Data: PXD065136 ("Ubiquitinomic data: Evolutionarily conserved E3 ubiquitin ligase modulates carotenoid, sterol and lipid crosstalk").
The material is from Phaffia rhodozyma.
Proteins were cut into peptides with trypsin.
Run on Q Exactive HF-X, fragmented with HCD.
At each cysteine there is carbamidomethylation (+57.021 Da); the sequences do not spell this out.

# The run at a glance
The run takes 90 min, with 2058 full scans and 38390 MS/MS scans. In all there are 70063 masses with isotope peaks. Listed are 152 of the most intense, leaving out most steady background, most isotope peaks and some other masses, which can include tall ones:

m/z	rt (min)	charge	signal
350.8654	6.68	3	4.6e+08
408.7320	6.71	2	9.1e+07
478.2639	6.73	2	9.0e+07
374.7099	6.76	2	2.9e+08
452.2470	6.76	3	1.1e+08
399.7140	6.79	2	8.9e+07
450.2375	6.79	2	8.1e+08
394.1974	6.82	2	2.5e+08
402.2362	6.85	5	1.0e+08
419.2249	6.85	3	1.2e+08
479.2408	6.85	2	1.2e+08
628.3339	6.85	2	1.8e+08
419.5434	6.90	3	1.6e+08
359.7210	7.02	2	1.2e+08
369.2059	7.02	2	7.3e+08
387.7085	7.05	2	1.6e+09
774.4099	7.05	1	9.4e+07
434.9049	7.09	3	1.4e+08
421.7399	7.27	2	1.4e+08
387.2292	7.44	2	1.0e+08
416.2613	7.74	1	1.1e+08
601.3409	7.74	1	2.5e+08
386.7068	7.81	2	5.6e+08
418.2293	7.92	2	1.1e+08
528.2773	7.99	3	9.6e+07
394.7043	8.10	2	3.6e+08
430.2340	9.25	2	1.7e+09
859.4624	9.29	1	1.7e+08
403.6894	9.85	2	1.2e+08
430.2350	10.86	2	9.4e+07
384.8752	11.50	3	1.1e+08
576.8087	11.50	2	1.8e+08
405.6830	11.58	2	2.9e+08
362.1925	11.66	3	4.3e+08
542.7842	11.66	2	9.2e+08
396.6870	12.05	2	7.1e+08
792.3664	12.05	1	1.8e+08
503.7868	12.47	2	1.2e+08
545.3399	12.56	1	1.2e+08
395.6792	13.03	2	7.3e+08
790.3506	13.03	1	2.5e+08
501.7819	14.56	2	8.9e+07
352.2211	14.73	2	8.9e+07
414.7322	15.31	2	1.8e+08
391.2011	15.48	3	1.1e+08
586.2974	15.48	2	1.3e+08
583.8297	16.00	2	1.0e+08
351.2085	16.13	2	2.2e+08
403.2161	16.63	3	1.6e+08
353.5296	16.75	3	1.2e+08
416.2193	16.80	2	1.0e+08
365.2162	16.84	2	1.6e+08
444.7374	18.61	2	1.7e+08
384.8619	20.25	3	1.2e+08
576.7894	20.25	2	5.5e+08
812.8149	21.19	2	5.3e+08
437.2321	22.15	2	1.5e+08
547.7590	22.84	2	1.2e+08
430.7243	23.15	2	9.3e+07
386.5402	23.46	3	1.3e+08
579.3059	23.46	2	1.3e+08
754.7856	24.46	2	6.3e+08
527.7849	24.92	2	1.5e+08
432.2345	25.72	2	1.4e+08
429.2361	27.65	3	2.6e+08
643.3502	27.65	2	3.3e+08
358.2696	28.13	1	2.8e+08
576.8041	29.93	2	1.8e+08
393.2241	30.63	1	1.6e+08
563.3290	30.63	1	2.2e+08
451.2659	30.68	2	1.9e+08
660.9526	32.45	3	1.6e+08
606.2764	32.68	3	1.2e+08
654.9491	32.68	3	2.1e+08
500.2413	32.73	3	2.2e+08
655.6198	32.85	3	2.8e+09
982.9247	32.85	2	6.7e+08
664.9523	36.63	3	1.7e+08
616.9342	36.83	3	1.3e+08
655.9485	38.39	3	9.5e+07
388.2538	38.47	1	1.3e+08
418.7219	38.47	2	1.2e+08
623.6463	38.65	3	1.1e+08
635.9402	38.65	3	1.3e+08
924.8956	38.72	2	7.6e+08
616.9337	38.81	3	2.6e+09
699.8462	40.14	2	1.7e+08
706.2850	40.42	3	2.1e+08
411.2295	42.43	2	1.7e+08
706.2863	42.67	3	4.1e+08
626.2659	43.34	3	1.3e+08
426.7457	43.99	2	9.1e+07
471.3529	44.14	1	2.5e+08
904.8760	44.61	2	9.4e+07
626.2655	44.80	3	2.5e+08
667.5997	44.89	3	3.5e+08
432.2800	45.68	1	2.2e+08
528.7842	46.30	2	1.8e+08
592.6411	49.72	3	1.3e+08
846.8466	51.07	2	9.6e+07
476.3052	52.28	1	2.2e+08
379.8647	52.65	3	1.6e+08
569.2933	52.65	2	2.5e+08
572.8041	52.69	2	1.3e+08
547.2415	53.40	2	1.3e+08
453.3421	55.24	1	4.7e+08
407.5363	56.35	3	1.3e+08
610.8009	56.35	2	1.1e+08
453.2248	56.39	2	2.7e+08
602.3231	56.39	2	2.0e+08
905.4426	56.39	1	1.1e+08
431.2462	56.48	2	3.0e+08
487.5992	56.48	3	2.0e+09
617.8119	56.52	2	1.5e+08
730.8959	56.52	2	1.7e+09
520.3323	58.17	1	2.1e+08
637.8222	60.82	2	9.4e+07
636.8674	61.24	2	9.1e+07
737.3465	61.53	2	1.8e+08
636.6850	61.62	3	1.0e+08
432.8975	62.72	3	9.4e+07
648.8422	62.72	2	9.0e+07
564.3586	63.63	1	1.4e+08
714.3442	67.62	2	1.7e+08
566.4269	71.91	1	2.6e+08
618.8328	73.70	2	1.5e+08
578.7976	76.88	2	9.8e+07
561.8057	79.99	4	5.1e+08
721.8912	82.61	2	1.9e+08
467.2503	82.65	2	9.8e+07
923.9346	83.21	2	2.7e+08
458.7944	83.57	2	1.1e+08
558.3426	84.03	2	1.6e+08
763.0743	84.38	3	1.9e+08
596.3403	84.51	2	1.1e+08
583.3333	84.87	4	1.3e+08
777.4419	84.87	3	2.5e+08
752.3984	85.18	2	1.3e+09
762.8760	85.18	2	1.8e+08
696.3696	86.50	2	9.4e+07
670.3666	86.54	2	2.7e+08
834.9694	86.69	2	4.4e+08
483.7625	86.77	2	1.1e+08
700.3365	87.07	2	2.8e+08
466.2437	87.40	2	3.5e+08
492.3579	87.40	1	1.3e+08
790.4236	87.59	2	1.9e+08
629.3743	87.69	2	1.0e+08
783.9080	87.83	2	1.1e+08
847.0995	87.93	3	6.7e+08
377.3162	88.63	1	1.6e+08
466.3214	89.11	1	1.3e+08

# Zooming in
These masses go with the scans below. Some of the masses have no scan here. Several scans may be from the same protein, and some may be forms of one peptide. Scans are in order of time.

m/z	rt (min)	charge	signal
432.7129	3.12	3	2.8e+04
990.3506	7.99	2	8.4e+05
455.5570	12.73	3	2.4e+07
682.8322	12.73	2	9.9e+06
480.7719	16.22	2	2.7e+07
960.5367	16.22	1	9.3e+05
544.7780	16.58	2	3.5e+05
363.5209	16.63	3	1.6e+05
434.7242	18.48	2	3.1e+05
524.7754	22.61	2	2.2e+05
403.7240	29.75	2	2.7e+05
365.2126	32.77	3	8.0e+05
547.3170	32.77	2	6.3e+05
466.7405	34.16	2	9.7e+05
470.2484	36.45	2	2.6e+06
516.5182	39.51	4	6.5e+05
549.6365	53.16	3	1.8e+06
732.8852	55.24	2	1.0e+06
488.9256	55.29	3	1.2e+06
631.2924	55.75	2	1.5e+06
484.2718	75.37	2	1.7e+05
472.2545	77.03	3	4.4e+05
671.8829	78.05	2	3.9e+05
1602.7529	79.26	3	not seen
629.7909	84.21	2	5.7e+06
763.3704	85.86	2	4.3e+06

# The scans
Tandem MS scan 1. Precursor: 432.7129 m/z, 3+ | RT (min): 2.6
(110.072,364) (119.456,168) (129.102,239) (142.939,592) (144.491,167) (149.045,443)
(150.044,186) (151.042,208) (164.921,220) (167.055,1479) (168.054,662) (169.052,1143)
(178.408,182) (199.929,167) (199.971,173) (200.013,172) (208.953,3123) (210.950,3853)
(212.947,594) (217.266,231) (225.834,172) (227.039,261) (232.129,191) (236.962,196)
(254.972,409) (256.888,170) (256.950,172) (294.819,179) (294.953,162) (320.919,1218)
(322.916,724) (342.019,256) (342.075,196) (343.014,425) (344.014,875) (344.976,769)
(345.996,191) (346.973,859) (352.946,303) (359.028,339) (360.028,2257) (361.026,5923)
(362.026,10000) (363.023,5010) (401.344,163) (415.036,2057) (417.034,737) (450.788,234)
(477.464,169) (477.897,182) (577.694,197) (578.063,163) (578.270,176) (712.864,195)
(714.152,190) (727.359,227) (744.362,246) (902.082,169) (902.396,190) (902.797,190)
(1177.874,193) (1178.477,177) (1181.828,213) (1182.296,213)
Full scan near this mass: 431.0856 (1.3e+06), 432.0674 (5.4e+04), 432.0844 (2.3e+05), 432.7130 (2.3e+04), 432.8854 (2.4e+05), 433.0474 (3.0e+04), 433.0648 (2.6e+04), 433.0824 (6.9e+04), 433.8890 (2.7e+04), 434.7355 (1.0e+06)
Best hit: not identified

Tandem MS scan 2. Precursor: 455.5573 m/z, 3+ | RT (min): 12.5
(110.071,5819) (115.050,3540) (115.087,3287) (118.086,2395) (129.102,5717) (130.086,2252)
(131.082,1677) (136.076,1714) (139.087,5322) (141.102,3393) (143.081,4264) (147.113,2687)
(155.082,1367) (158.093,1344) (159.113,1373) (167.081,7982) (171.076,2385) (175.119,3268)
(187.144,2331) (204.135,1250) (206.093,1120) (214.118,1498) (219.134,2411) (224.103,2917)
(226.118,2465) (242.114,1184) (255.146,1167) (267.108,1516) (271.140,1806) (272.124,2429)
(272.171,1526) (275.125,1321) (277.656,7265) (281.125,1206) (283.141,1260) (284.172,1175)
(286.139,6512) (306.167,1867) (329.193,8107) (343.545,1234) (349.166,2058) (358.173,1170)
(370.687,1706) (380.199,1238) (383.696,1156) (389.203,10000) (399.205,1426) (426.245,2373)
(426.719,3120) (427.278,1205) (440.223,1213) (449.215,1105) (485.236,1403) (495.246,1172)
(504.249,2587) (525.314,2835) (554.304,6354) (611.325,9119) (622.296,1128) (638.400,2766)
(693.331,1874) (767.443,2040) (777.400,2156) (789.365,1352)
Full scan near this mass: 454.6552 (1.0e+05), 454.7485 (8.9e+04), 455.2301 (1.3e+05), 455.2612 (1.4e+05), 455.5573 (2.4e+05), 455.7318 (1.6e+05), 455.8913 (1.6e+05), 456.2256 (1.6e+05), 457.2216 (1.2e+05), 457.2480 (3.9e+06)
Best hit: DK(gg)GASVAHHETV
Certainty: 0.90
Alternative assignments: none close
Matched peaks: imm H = 110.071; y1 = 118.086; b2-NH3 2+ = 171.076; y2 = 219.134; b2 = 358.173; y8 2+ = 440.223; y4 = 485.236; y10-H2O 2+ = 495.246; y10 2+ = 504.249; y5 = 622.296; y6 = 693.331

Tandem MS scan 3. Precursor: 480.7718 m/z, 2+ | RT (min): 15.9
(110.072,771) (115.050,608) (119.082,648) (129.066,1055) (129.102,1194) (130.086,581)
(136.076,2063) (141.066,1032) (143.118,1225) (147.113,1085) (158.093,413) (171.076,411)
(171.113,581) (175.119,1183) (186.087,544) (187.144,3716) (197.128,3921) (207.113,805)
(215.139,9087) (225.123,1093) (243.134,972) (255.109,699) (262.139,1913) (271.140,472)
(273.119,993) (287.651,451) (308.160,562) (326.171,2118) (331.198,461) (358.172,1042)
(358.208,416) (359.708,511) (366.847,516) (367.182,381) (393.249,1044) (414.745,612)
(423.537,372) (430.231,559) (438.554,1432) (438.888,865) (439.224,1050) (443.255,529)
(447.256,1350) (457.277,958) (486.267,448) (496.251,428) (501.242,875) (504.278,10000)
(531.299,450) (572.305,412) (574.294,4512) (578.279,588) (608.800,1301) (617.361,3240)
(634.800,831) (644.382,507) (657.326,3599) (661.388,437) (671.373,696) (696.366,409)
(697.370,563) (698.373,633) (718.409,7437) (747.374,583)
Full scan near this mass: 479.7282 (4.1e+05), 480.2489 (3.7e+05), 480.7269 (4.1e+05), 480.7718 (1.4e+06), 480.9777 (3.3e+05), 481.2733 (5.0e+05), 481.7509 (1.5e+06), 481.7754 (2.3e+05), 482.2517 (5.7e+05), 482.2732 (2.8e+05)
Best hit: EITIK(gg)DK
Certainty: 0.85
Alternative assignments: none close
Matched peaks: y1-H2O = 129.102; y1-NH3 = 130.086; y1 = 147.113; a2 = 215.139; b2-H2O = 225.123; b2 = 243.134; y2 = 262.139; b3-H2O = 326.171; K(gg)D internal = 358.172; y5 2+ = 359.708; TIK(gg) internal = 457.277; y3-H2O = 486.267; y3 = 504.278; TIK(gg)D internal = 572.305; y4 = 617.361; y5 = 718.409

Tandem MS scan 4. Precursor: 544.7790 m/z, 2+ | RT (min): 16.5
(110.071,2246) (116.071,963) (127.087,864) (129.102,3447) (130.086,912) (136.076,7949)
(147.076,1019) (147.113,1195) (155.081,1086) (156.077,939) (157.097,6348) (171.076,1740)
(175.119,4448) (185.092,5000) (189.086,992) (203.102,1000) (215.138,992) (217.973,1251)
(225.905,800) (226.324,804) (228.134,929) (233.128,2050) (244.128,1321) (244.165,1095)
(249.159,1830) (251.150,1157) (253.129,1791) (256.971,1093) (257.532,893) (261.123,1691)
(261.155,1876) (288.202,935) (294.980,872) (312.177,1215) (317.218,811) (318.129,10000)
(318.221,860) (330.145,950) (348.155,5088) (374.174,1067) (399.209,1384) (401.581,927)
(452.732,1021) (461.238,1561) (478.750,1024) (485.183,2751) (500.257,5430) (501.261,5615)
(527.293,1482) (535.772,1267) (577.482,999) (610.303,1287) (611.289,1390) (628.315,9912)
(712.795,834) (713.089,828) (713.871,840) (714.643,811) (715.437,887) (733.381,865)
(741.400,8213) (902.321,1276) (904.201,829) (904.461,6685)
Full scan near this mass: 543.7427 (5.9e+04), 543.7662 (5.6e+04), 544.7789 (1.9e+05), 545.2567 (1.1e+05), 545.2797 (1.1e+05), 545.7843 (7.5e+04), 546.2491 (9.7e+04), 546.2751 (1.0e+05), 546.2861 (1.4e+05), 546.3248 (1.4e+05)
Best hit: SPYLQTSHR
Certainty: 0.99
Alternative assignments: none close
Matched peaks: imm H = 110.071; imm Y = 136.076; a2 = 157.097; TS-H2O internal = 171.076; y1 = 175.119; b2 = 185.092; TS internal = 189.086; PY-CO internal = 233.128; PY internal = 261.123; y2 = 312.177; b3-H2O = 330.145; b3 = 348.155; y3 = 399.209; y7 2+ = 452.732; b4 = 461.238; y4 = 500.257; y8 2+ = 501.261; precursor-H2O 2+ = 535.772; y5-H2O = 610.303; y5-NH3 = 611.289; y5 = 628.315; y6 = 741.400; y7 = 904.461

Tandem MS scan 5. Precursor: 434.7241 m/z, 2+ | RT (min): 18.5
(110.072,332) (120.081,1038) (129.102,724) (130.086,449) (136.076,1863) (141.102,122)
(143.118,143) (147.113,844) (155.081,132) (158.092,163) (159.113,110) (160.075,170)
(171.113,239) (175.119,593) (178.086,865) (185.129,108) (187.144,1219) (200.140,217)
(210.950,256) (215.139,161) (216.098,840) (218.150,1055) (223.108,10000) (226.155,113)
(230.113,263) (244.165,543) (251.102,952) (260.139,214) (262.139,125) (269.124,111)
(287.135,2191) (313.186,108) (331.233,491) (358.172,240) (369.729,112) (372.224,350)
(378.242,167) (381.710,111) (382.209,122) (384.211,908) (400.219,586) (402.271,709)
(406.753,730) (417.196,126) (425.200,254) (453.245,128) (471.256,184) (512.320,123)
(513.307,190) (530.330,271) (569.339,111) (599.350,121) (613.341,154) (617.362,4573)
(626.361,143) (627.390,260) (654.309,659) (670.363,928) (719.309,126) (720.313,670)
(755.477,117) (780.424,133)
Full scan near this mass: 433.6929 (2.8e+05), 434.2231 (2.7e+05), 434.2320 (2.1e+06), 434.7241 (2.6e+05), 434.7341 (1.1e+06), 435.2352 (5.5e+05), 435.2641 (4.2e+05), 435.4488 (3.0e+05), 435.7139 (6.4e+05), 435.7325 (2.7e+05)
Best hit: TLTQYDK
Certainty: 0.90
Alternative assignments: none close
Matched peaks: y1-H2O = 129.102; y1-NH3 = 130.086; imm Y = 136.076; y1 = 147.113; a2 = 187.144; b2 = 215.139; y2 = 262.139; y3 = 425.200; y5 = 654.309
Likely also present: SYSQAIAK, charge 2, m/z 434.23; its peaks: y2 = 218.150; b2 = 251.102; y3 = 331.233; y4 = 402.271; y5 = 530.330; y6 = 617.362; y7 = 780.424

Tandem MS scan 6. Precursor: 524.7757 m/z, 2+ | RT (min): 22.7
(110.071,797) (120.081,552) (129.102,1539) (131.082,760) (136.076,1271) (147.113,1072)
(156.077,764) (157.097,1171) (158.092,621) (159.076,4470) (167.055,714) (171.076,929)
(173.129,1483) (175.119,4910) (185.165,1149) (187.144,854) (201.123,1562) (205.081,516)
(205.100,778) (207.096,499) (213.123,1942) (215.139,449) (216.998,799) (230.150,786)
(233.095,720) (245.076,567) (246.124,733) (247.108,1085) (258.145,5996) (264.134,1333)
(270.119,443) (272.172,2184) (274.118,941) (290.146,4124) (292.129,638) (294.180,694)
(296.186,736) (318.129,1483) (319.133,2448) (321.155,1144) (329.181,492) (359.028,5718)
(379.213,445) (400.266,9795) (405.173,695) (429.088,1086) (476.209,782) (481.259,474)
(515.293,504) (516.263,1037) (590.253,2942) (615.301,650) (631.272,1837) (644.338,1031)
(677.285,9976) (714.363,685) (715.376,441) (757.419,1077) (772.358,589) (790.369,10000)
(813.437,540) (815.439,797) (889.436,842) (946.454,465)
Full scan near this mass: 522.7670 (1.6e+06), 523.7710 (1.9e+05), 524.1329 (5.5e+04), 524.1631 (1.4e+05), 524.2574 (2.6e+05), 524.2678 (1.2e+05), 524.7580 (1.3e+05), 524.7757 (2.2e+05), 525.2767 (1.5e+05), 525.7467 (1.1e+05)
Best hit: QYIEDPRK
Certainty: 0.99
Alternative assignments: none close
Matched peaks: y1-H2O = 129.102; imm Y = 136.076; y1 = 147.113; a2 = 264.134; b2-H2O = 274.118; b2 = 292.129; y6 2+ = 379.213; y3 = 400.266; y4 = 515.293; precursor-NH3 2+ = 516.263; b5-H2O = 631.272; y5 = 644.338; y6 = 757.419
Likely also present: TGVLSNADDR, charge 2, m/z 524.26; its peaks: b2 = 159.076; y1 = 175.119; b3 = 258.145; y2 = 290.146; y3 = 405.173; y4 = 476.209; y5 = 590.253; y6 = 677.285; y7 = 790.369; y8 = 889.436; y9 = 946.454

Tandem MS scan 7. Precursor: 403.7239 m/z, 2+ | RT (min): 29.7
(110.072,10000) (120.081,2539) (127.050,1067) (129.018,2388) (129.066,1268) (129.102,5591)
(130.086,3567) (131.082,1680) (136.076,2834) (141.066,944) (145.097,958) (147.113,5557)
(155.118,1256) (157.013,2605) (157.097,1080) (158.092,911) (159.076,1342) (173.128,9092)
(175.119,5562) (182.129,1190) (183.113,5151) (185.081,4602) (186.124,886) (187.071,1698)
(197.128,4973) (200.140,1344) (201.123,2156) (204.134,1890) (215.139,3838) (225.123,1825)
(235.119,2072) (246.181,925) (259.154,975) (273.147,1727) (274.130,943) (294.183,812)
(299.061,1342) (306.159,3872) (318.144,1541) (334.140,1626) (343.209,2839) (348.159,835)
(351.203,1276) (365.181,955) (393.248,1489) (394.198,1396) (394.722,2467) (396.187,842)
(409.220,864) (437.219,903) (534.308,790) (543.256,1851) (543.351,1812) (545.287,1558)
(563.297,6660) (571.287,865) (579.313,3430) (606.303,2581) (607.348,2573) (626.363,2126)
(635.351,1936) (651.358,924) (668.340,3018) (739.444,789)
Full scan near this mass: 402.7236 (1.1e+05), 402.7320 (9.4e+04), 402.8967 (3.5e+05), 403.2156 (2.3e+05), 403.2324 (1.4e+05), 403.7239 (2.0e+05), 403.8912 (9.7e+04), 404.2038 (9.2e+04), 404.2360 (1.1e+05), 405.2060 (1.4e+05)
Best hit: QVGEFVK
Certainty: 0.70
Alternative assignments: none close
Matched peaks: imm F = 120.081; y1-H2O = 129.102; y1-NH3 = 130.086; y1 = 147.113; a2 = 200.140; y2 = 246.181; y3 = 393.248; precursor-H2O 2+ = 394.722; b4-H2O = 396.187; b5-H2O = 543.256; y5 = 579.313

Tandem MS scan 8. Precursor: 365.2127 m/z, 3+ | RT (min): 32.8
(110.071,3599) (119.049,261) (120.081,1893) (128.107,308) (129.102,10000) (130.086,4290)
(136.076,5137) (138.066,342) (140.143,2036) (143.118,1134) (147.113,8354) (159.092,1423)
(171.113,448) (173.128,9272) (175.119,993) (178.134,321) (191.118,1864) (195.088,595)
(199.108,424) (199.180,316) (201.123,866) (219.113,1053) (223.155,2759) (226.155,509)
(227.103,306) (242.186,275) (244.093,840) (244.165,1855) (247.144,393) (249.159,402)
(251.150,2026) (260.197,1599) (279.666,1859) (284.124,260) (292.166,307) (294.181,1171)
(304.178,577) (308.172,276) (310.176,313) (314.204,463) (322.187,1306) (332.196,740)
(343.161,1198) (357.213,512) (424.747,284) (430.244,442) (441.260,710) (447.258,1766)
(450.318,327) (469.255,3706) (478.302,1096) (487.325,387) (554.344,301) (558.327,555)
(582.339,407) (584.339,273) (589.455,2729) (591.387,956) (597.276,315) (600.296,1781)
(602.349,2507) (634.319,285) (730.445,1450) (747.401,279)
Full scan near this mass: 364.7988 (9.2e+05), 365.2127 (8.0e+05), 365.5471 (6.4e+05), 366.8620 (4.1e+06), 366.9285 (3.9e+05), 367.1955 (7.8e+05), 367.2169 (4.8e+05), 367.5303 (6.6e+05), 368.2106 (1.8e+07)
Best hit: SLYKDQVLK
Certainty: 0.99
Alternative assignments: none close
Matched peaks: y1-H2O = 129.102; y1-NH3 = 130.086; imm Y = 136.076; y1 = 147.113; a2 = 173.128; b2 = 201.123; y2-H2O = 242.186; DQ internal = 244.093; y4 2+ = 244.165; y2 = 260.197; YK internal = 292.166; DQV internal = 343.161; y6-NH3 2+ = 357.213; y7 2+ = 447.258; y4 = 487.325; y5-H2O = 584.339; y5 = 602.349; y6 = 730.445

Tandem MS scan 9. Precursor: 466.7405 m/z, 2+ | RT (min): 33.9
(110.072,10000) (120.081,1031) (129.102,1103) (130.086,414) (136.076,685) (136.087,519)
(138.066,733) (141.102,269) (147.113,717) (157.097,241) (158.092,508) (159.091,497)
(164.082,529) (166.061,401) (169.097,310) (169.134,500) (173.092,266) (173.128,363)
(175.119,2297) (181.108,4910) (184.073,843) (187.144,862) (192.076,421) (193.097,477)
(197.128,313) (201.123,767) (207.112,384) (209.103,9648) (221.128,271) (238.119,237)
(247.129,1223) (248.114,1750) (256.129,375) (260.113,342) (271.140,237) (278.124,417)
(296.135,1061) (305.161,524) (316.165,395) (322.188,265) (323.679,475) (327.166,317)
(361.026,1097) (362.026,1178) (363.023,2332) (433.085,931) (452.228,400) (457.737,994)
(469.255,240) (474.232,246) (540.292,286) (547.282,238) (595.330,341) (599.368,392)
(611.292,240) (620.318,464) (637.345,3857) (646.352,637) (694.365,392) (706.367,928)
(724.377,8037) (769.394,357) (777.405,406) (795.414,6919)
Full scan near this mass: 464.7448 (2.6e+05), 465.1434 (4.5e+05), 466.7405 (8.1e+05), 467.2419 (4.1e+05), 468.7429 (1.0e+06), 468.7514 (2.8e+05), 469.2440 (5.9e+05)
Best hit: HASPAFFR
Certainty: 0.99
Alternative assignments: none close
Matched peaks: imm H = 110.072; imm F = 120.081; PA-CO internal = 141.102; y1-NH3 = 158.092; PA internal = 169.097; y1 = 175.119; a2 = 181.108; b2 = 209.103; ASP-H2O internal = 238.119; ASP internal = 256.129; b3-H2O = 278.124; b3 = 296.135; y2-NH3 = 305.161; PAF internal = 316.165; y2 = 322.188; ASPA internal = 327.166; y3-NH3 = 452.228; precursor-H2O 2+ = 457.737; y3 = 469.255; y4 = 540.292; b6 = 611.292; y5-NH3 = 620.318; y5 = 637.345; y6-H2O = 706.367; y6 = 724.377; y7-H2O = 777.405; y7 = 795.414

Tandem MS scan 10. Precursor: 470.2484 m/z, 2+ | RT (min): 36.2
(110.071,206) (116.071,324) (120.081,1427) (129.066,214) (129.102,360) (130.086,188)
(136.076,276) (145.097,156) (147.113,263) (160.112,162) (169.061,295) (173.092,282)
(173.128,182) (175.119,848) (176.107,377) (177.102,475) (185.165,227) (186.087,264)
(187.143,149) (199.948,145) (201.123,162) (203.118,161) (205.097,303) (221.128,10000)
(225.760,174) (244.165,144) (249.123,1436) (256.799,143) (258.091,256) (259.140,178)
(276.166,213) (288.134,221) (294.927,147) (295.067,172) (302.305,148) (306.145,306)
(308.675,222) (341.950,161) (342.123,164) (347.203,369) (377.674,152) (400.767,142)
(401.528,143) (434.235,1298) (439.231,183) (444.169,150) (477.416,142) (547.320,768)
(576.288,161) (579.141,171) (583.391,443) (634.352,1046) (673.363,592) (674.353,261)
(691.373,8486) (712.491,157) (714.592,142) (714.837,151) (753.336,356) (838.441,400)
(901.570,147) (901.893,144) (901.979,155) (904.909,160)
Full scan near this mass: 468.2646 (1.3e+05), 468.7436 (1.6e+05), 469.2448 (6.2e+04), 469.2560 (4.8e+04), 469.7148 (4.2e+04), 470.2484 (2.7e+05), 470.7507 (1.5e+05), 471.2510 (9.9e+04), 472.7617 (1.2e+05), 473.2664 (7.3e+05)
Best hit: TFGSLSATR
Certainty: 0.99
Alternative assignments: none close
Matched peaks: imm F = 120.081; AT-CO internal = 145.097; AT internal = 173.092; SL-CO internal = 173.128; y1 = 175.119; FG-CO internal = 177.102; SL internal = 201.123; FG internal = 205.097; a2 = 221.128; b2 = 249.123; y2-NH3 = 259.140; y2 = 276.166; b3-H2O = 288.134; b3 = 306.145; y6-H2O 2+ = 308.675; y3 = 347.203; y4 = 434.235; y5 = 547.320; y6 = 634.352; y7-H2O = 673.363; y7 = 691.373; y8 = 838.441

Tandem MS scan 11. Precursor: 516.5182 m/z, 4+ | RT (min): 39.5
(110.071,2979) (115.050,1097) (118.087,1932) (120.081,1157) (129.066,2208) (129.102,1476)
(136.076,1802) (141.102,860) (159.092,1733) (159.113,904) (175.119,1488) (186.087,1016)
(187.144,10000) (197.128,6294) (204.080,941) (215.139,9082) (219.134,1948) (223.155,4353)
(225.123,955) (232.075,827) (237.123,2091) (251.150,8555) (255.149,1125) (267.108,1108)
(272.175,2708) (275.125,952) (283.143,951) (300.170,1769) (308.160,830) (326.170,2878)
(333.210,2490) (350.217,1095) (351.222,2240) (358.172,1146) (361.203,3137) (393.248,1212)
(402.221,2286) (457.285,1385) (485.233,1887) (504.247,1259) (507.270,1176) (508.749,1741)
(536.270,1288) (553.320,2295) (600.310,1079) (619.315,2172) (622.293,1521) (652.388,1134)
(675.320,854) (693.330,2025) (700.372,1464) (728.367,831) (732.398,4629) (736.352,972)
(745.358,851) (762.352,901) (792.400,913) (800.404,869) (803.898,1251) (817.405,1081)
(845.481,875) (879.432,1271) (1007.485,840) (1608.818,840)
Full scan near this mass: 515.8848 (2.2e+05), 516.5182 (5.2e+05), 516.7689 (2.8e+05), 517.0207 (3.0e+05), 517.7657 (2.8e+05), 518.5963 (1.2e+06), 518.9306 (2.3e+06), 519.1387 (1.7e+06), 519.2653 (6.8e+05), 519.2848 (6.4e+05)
Compared with scan 2, the neutral mass is about 698.39 Da heavier. Shared peaks include that scan's y1, y2, y4, y5, y6 and y10 2+.
Best hit: EITIK(gg)DK(gg)GASVAHHETV
Certainty: 0.90
Alternative assignments: none close
Matched peaks: imm H = 110.071; y1 = 118.087; a2 = 215.139; y2 = 219.134; b2-H2O = 225.123; b3-H2O = 326.170; y4 = 485.233; y10 2+ = 504.247; y13 3+ = 536.270; K(gg)DK(gg) internal = 600.310; y5 = 622.293; y6-H2O = 675.320; y6 = 693.330; y7 = 792.400; y13 2+ = 803.898; y8 = 879.432; y10 = 1007.485

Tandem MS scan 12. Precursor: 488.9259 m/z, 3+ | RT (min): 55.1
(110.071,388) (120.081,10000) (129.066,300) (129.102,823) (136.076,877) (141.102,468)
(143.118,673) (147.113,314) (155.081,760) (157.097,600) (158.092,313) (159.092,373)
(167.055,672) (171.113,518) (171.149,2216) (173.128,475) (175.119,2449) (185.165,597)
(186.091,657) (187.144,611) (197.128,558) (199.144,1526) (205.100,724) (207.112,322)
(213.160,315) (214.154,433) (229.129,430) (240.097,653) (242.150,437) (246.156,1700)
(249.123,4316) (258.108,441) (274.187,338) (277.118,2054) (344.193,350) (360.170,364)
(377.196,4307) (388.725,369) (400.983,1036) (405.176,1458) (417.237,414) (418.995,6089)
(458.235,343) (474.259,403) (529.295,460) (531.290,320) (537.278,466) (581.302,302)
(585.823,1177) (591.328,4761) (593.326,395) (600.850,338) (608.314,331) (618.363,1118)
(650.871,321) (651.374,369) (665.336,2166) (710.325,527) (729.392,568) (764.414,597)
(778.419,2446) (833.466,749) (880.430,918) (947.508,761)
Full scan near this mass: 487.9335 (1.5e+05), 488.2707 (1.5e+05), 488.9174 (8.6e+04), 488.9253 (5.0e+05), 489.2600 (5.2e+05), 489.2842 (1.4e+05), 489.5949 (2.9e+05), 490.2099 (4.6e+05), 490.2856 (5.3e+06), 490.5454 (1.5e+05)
Best hit: FEQLNK(gg)TLMAR
Certainty: 0.99
Alternative assignments: none close
Matched peaks: imm F = 120.081; y1-NH3 = 158.092; y1 = 175.119; QL-CO internal = 214.154; y2-NH3 = 229.129; EQ-H2O internal = 240.097; QL internal = 242.150; y2 = 246.156; a2 = 249.123; EQ internal = 258.108; b2 = 277.118; K(gg)T internal = 344.193; y3-NH3 = 360.170; y3 = 377.196; b3 = 405.176; y6 2+ = 417.237; NK(gg)T internal = 458.235; y7 2+ = 474.259; y9-H2O 2+ = 585.823; y5 = 591.328; y6 = 833.466; y7 = 947.508

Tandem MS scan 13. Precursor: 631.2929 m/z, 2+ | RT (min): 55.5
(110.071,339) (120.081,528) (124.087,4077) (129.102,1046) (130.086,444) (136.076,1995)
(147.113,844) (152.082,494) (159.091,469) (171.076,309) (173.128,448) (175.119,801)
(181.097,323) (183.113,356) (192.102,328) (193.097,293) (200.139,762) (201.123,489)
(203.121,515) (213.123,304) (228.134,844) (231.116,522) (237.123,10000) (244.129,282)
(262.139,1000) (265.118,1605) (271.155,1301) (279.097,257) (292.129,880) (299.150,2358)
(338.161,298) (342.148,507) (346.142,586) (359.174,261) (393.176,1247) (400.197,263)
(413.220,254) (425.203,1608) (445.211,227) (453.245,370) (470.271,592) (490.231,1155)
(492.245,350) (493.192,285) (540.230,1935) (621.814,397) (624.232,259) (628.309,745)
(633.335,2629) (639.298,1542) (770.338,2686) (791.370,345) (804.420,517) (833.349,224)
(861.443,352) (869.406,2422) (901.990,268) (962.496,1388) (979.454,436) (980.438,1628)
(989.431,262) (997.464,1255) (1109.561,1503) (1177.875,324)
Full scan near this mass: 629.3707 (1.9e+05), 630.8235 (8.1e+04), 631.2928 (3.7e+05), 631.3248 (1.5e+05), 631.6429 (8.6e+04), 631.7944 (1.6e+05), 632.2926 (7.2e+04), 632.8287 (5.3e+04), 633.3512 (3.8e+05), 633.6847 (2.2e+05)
Best hit: TYQVMVDYDK
Certainty: 0.99
Alternative assignments: none close
Matched peaks: y1-H2O = 129.102; y1-NH3 = 130.086; imm Y = 136.076; y1 = 147.113; QV-CO internal = 200.139; VM-CO internal = 203.121; QV internal = 228.134; VM internal = 231.116; a2 = 237.123; y2-H2O = 244.129; y2 = 262.139; b2 = 265.118; DY internal = 279.097; YQ internal = 292.129; MVD internal = 346.142; QVM internal = 359.174; b3 = 393.176; y3 = 425.203; VMVD internal = 445.211; y8-H2O 2+ = 490.231; b4 = 492.245; VDYD internal = 493.192; y4 = 540.230; y5 = 639.298; y6 = 770.338; y7 = 869.406; y8-H2O = 979.454; y8-NH3 = 980.438; y8 = 997.464

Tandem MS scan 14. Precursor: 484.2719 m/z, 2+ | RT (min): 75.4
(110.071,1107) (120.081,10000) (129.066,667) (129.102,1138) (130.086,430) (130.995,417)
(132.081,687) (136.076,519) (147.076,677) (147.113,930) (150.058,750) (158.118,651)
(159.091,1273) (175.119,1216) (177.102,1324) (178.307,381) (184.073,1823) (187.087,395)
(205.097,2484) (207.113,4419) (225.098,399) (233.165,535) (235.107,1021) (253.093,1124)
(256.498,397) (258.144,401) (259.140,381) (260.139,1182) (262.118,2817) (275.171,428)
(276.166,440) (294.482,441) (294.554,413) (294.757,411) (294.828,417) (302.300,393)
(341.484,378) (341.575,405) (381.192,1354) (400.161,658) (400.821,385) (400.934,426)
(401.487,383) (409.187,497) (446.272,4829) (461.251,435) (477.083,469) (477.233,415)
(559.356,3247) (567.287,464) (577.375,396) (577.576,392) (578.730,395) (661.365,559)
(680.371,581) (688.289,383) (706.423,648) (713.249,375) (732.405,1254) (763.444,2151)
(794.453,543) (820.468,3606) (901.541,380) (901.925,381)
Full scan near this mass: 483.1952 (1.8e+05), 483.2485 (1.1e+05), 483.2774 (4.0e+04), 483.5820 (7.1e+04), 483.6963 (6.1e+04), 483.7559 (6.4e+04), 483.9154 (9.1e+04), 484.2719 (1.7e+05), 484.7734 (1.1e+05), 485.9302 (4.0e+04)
Best hit: FGGFIGITR
Certainty: 0.99
Alternative assignments: none close
Matched peaks: imm F = 120.081; y1 = 175.119; a2 = 177.102; b2-H2O = 187.087; b2 = 205.097; y2-NH3 = 259.140; b3 = 262.118; y2 = 276.166; a4 = 381.192; b4 = 409.187; y4 = 446.272; y5 = 559.356; y6 = 706.423; y7 = 763.444; y8 = 820.468

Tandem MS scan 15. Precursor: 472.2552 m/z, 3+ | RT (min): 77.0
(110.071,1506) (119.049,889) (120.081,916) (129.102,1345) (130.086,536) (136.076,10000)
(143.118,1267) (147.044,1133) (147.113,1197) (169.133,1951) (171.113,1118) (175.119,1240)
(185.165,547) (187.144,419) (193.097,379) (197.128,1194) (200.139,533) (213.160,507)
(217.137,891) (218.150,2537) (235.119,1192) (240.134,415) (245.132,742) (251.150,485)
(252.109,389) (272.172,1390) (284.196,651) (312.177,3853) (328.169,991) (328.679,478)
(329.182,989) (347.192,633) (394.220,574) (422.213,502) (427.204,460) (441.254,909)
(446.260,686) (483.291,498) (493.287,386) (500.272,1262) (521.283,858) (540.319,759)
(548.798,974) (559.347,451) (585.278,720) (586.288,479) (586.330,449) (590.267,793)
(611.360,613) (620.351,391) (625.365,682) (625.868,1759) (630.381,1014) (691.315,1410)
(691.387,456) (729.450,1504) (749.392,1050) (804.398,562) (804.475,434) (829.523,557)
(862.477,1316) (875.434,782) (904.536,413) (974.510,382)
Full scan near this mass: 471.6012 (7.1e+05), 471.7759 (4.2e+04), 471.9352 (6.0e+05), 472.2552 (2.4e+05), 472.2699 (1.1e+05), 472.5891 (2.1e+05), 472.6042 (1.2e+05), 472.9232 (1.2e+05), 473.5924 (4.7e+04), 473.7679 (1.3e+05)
Best hit: PVMIVALTYDHR
Certainty: 0.99
Alternative assignments: none close
Matched peaks: imm H = 110.071; imm Y = 136.076; VA-CO internal = 143.118; a2 = 169.133; VA internal = 171.113; y1 = 175.119; IV-CO internal = 185.165; b2 = 197.128; IV internal = 213.160; MI-CO internal = 217.137; MI internal = 245.132; IVA internal = 284.196; y2 = 312.177; b3 = 328.169; y3 = 427.204; b4 = 441.254; b5 = 540.319; y4 = 590.267; b6 = 611.360; y5 = 691.315; y6 = 804.398; y7 = 875.434; y8 = 974.510

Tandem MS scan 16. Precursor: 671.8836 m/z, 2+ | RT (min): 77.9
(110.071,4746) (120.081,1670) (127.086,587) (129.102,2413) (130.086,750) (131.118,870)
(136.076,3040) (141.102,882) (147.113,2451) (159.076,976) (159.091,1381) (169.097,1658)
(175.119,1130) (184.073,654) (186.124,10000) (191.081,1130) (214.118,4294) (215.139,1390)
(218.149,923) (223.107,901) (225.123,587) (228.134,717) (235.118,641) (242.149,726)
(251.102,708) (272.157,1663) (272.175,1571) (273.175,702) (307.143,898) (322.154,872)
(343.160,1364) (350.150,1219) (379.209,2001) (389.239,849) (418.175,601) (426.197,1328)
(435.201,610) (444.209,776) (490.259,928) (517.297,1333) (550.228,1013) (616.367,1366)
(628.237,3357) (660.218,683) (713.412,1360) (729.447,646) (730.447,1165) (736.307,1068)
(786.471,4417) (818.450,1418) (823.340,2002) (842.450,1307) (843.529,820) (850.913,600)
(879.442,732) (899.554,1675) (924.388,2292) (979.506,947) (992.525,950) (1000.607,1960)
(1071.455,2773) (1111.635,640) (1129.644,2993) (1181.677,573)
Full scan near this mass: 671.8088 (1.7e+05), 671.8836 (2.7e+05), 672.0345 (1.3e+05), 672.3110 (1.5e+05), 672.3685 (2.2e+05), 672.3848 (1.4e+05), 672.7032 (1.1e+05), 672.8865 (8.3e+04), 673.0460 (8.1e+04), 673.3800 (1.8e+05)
Best hit: NVETLGLVQIEK
Certainty: 0.99
Alternative assignments: none close
Matched peaks: y1-H2O = 129.102; y1-NH3 = 130.086; y1 = 147.113; a2 = 186.124; b2 = 214.118; b3 = 343.160; y3 = 389.239; b4-H2O = 426.197; b4 = 444.209; y4 = 517.297; y5 = 616.367; y6 = 729.447; y7 = 786.471; y8 = 899.554; y9 = 1000.607; y10-H2O = 1111.635; y10 = 1129.644

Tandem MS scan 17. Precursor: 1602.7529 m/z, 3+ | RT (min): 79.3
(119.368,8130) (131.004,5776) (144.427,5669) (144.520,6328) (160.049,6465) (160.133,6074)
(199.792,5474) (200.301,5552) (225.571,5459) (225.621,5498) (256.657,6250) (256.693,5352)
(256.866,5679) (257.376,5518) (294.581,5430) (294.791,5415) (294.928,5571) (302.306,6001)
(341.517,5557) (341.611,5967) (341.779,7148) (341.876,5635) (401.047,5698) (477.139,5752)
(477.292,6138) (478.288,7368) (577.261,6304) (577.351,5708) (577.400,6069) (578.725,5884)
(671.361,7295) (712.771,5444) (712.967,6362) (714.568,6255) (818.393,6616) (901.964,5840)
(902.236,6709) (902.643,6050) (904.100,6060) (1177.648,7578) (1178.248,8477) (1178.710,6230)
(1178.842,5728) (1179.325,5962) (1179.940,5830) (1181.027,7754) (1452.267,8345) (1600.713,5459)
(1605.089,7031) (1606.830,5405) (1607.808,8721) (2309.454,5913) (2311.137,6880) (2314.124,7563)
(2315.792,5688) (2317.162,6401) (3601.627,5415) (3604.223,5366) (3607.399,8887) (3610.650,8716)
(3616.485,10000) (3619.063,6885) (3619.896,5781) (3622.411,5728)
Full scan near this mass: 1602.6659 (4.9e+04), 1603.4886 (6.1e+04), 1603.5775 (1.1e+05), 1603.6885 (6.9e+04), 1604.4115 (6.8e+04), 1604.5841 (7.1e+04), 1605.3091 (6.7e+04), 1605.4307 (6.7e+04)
Best hit: not identified

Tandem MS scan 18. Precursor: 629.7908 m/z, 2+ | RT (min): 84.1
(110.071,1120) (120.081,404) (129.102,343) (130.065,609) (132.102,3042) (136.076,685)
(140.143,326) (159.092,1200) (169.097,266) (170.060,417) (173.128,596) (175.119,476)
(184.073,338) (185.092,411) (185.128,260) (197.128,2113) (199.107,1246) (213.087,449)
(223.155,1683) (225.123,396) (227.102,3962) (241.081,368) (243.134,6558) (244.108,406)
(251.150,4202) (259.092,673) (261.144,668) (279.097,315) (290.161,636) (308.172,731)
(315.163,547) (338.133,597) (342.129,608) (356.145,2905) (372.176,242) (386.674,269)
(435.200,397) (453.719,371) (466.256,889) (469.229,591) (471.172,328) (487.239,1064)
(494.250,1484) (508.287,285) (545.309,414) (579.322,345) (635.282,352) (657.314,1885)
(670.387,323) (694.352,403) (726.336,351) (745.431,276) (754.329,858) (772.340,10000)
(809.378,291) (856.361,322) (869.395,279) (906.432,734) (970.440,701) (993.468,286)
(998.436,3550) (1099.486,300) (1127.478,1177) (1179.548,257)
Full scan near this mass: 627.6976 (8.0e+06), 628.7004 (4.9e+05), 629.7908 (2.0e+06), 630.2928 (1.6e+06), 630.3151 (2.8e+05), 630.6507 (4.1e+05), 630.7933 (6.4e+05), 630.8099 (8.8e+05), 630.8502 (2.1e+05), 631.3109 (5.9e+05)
Best hit: HLGWYDPEEL
Certainty: 0.99
Alternative assignments: none close
Matched peaks: imm H = 110.071; y1 = 132.102; imm Y = 136.076; imm W = 159.092; DP-CO internal = 185.092; PE-CO internal = 199.107; DP internal = 213.087; a2 = 223.155; PE internal = 227.102; EE-H2O internal = 241.081; y2-H2O = 243.134; GW internal = 244.108; b2 = 251.150; EE internal = 259.092; y2 = 261.144; YD internal = 279.097; b3-H2O = 290.161; b3 = 308.172; PEE-H2O internal = 338.133; DPE internal = 342.129; PEE internal = 356.145; y3-H2O = 372.176; b6 2+ = 386.674; b7 2+ = 435.200; a4 = 466.256; y4-H2O = 469.229; DPEE internal = 471.172; y4 = 487.239; b4 = 494.250; b5 = 657.314; b6-H2O = 754.329; b6 = 772.340; b7 = 869.395; a8 = 970.440; b8 = 998.436; a9 = 1099.486; b9 = 1127.478

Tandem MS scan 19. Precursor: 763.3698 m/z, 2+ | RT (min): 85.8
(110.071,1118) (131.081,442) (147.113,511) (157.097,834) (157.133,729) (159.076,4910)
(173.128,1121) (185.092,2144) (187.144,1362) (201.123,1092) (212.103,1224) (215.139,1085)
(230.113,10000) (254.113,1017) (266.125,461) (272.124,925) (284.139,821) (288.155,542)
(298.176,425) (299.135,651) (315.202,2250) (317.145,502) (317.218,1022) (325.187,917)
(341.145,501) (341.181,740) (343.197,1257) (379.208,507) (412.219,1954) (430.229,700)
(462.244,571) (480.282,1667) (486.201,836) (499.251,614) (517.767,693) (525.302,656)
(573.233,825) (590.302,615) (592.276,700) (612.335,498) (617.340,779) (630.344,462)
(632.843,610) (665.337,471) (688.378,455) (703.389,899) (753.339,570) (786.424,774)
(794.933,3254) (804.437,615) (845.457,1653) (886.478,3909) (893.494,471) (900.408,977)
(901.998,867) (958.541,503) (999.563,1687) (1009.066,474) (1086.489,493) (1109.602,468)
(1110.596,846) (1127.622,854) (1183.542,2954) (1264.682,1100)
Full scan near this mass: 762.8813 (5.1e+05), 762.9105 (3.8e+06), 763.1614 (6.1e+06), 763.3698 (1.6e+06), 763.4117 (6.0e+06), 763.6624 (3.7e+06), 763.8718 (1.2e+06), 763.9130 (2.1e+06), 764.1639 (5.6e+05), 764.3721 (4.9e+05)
Best hit: no peptide assigned
A peptide near this m/z would explain some peaks: TGAISISPSSMTLLTPNLHQLPTAHYGLK, charge 4, m/z 762.91; its peaks: y1 = 147.113; b2 = 159.076; b3 = 230.113; y3 = 317.218; b4 = 343.197; b5 = 430.229; y4 = 480.282; y5 = 617.340; b7 = 630.344; y6 = 688.378; y8 = 886.478; y9 = 999.563; y10 = 1127.622; y11 = 1264.682

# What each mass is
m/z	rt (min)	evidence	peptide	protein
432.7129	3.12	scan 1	unknown	-
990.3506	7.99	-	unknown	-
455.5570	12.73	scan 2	DK(gg)GASVAHHETV	Mfs monosaccharide transporter (A0A0F7ST99)
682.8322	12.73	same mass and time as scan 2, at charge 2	DK(gg)GASVAHHETV	Mfs monosaccharide transporter (A0A0F7ST99)
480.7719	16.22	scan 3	EITIK(gg)DK	Mfs monosaccharide transporter (A0A0F7ST99)
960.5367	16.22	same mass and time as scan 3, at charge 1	EITIK(gg)DK	Mfs monosaccharide transporter (A0A0F7ST99)
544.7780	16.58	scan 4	SPYLQTSHR	Tubulin gamma chain (A0A0F7SNK7)
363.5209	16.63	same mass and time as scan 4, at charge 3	SPYLQTSHR	Tubulin gamma chain (A0A0F7SNK7)
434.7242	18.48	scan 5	TLTQYDK	Tubulin gamma chain (A0A0F7SNK7)
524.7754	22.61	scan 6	QYIEDPRK	dihydrolipoyllysine-residue succinyltransferase (A0A0F7SFI2)
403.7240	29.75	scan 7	QVGEFVK (uncertain)	dihydrolipoyllysine-residue succinyltransferase (A0A0F7SFI2), if the peptide is right
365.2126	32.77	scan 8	SLYKDQVLK	dihydrolipoyllysine-residue succinyltransferase (A0A0F7SFI2)
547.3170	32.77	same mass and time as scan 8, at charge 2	SLYKDQVLK	dihydrolipoyllysine-residue succinyltransferase (A0A0F7SFI2)
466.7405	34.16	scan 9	HASPAFFR	4-aminobutyrate aminotransferase (A0A0F7STH8)
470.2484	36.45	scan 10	TFGSLSATR	4-aminobutyrate aminotransferase (A0A0F7STH8)
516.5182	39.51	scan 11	EITIK(gg)DK(gg)GASVAHHETV	Mfs monosaccharide transporter (A0A0F7ST99)
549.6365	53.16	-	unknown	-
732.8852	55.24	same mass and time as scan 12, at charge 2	FEQLNK(gg)TLMAR	Signal recognition particle, subunit Srp9 (A0A0F7SJB6)
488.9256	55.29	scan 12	FEQLNK(gg)TLMAR	Signal recognition particle, subunit Srp9 (A0A0F7SJB6)
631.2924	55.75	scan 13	TYQVMVDYDK	4-aminobutyrate aminotransferase (A0A0F7STH8)
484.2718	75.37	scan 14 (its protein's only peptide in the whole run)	FGGFIGITR	Uncharacterized protein (A0A0F7SR94) (rests on one peptide)
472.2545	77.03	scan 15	PVMIVALTYDHR	dihydrolipoyllysine-residue succinyltransferase (A0A0F7SFI2)
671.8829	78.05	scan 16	NVETLGLVQIEK	dihydrolipoyllysine-residue succinyltransferase (A0A0F7SFI2)
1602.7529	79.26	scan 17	unknown	-
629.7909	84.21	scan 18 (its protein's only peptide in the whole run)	HLGWYDPEEL	Uncharacterized protein (A0A0F7SPS5) (rests on one peptide)
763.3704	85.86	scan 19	unknown	-

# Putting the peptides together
- Scans 2, 3 and 11: 3 peptides of Mfs monosaccharide transporter (A0A0F7ST99, Phaffia rhodozyma). These scans cover residues 525-541 of its 541 residues.
- Scans 4 and 5: 2 peptides of Tubulin gamma chain (A0A0F7SNK7, Phaffia rhodozyma). These scans cover residues 365-373 and 392-398 of its 474 residues.
- Scans 6, 8, 15 and 16: 4 peptides of dihydrolipoyllysine-residue succinyltransferase (A0A0F7SFI2, Phaffia rhodozyma). These scans cover residues 246-254, 318-329, 398-409 and 425-432 of its 438 residues. Scan 7 may belong here too.
- Scans 9, 10 and 13: 3 peptides of 4-aminobutyrate aminotransferase (A0A0F7STH8, Phaffia rhodozyma). These scans cover residues 80-89, 235-243 and 316-323 of its 519 residues.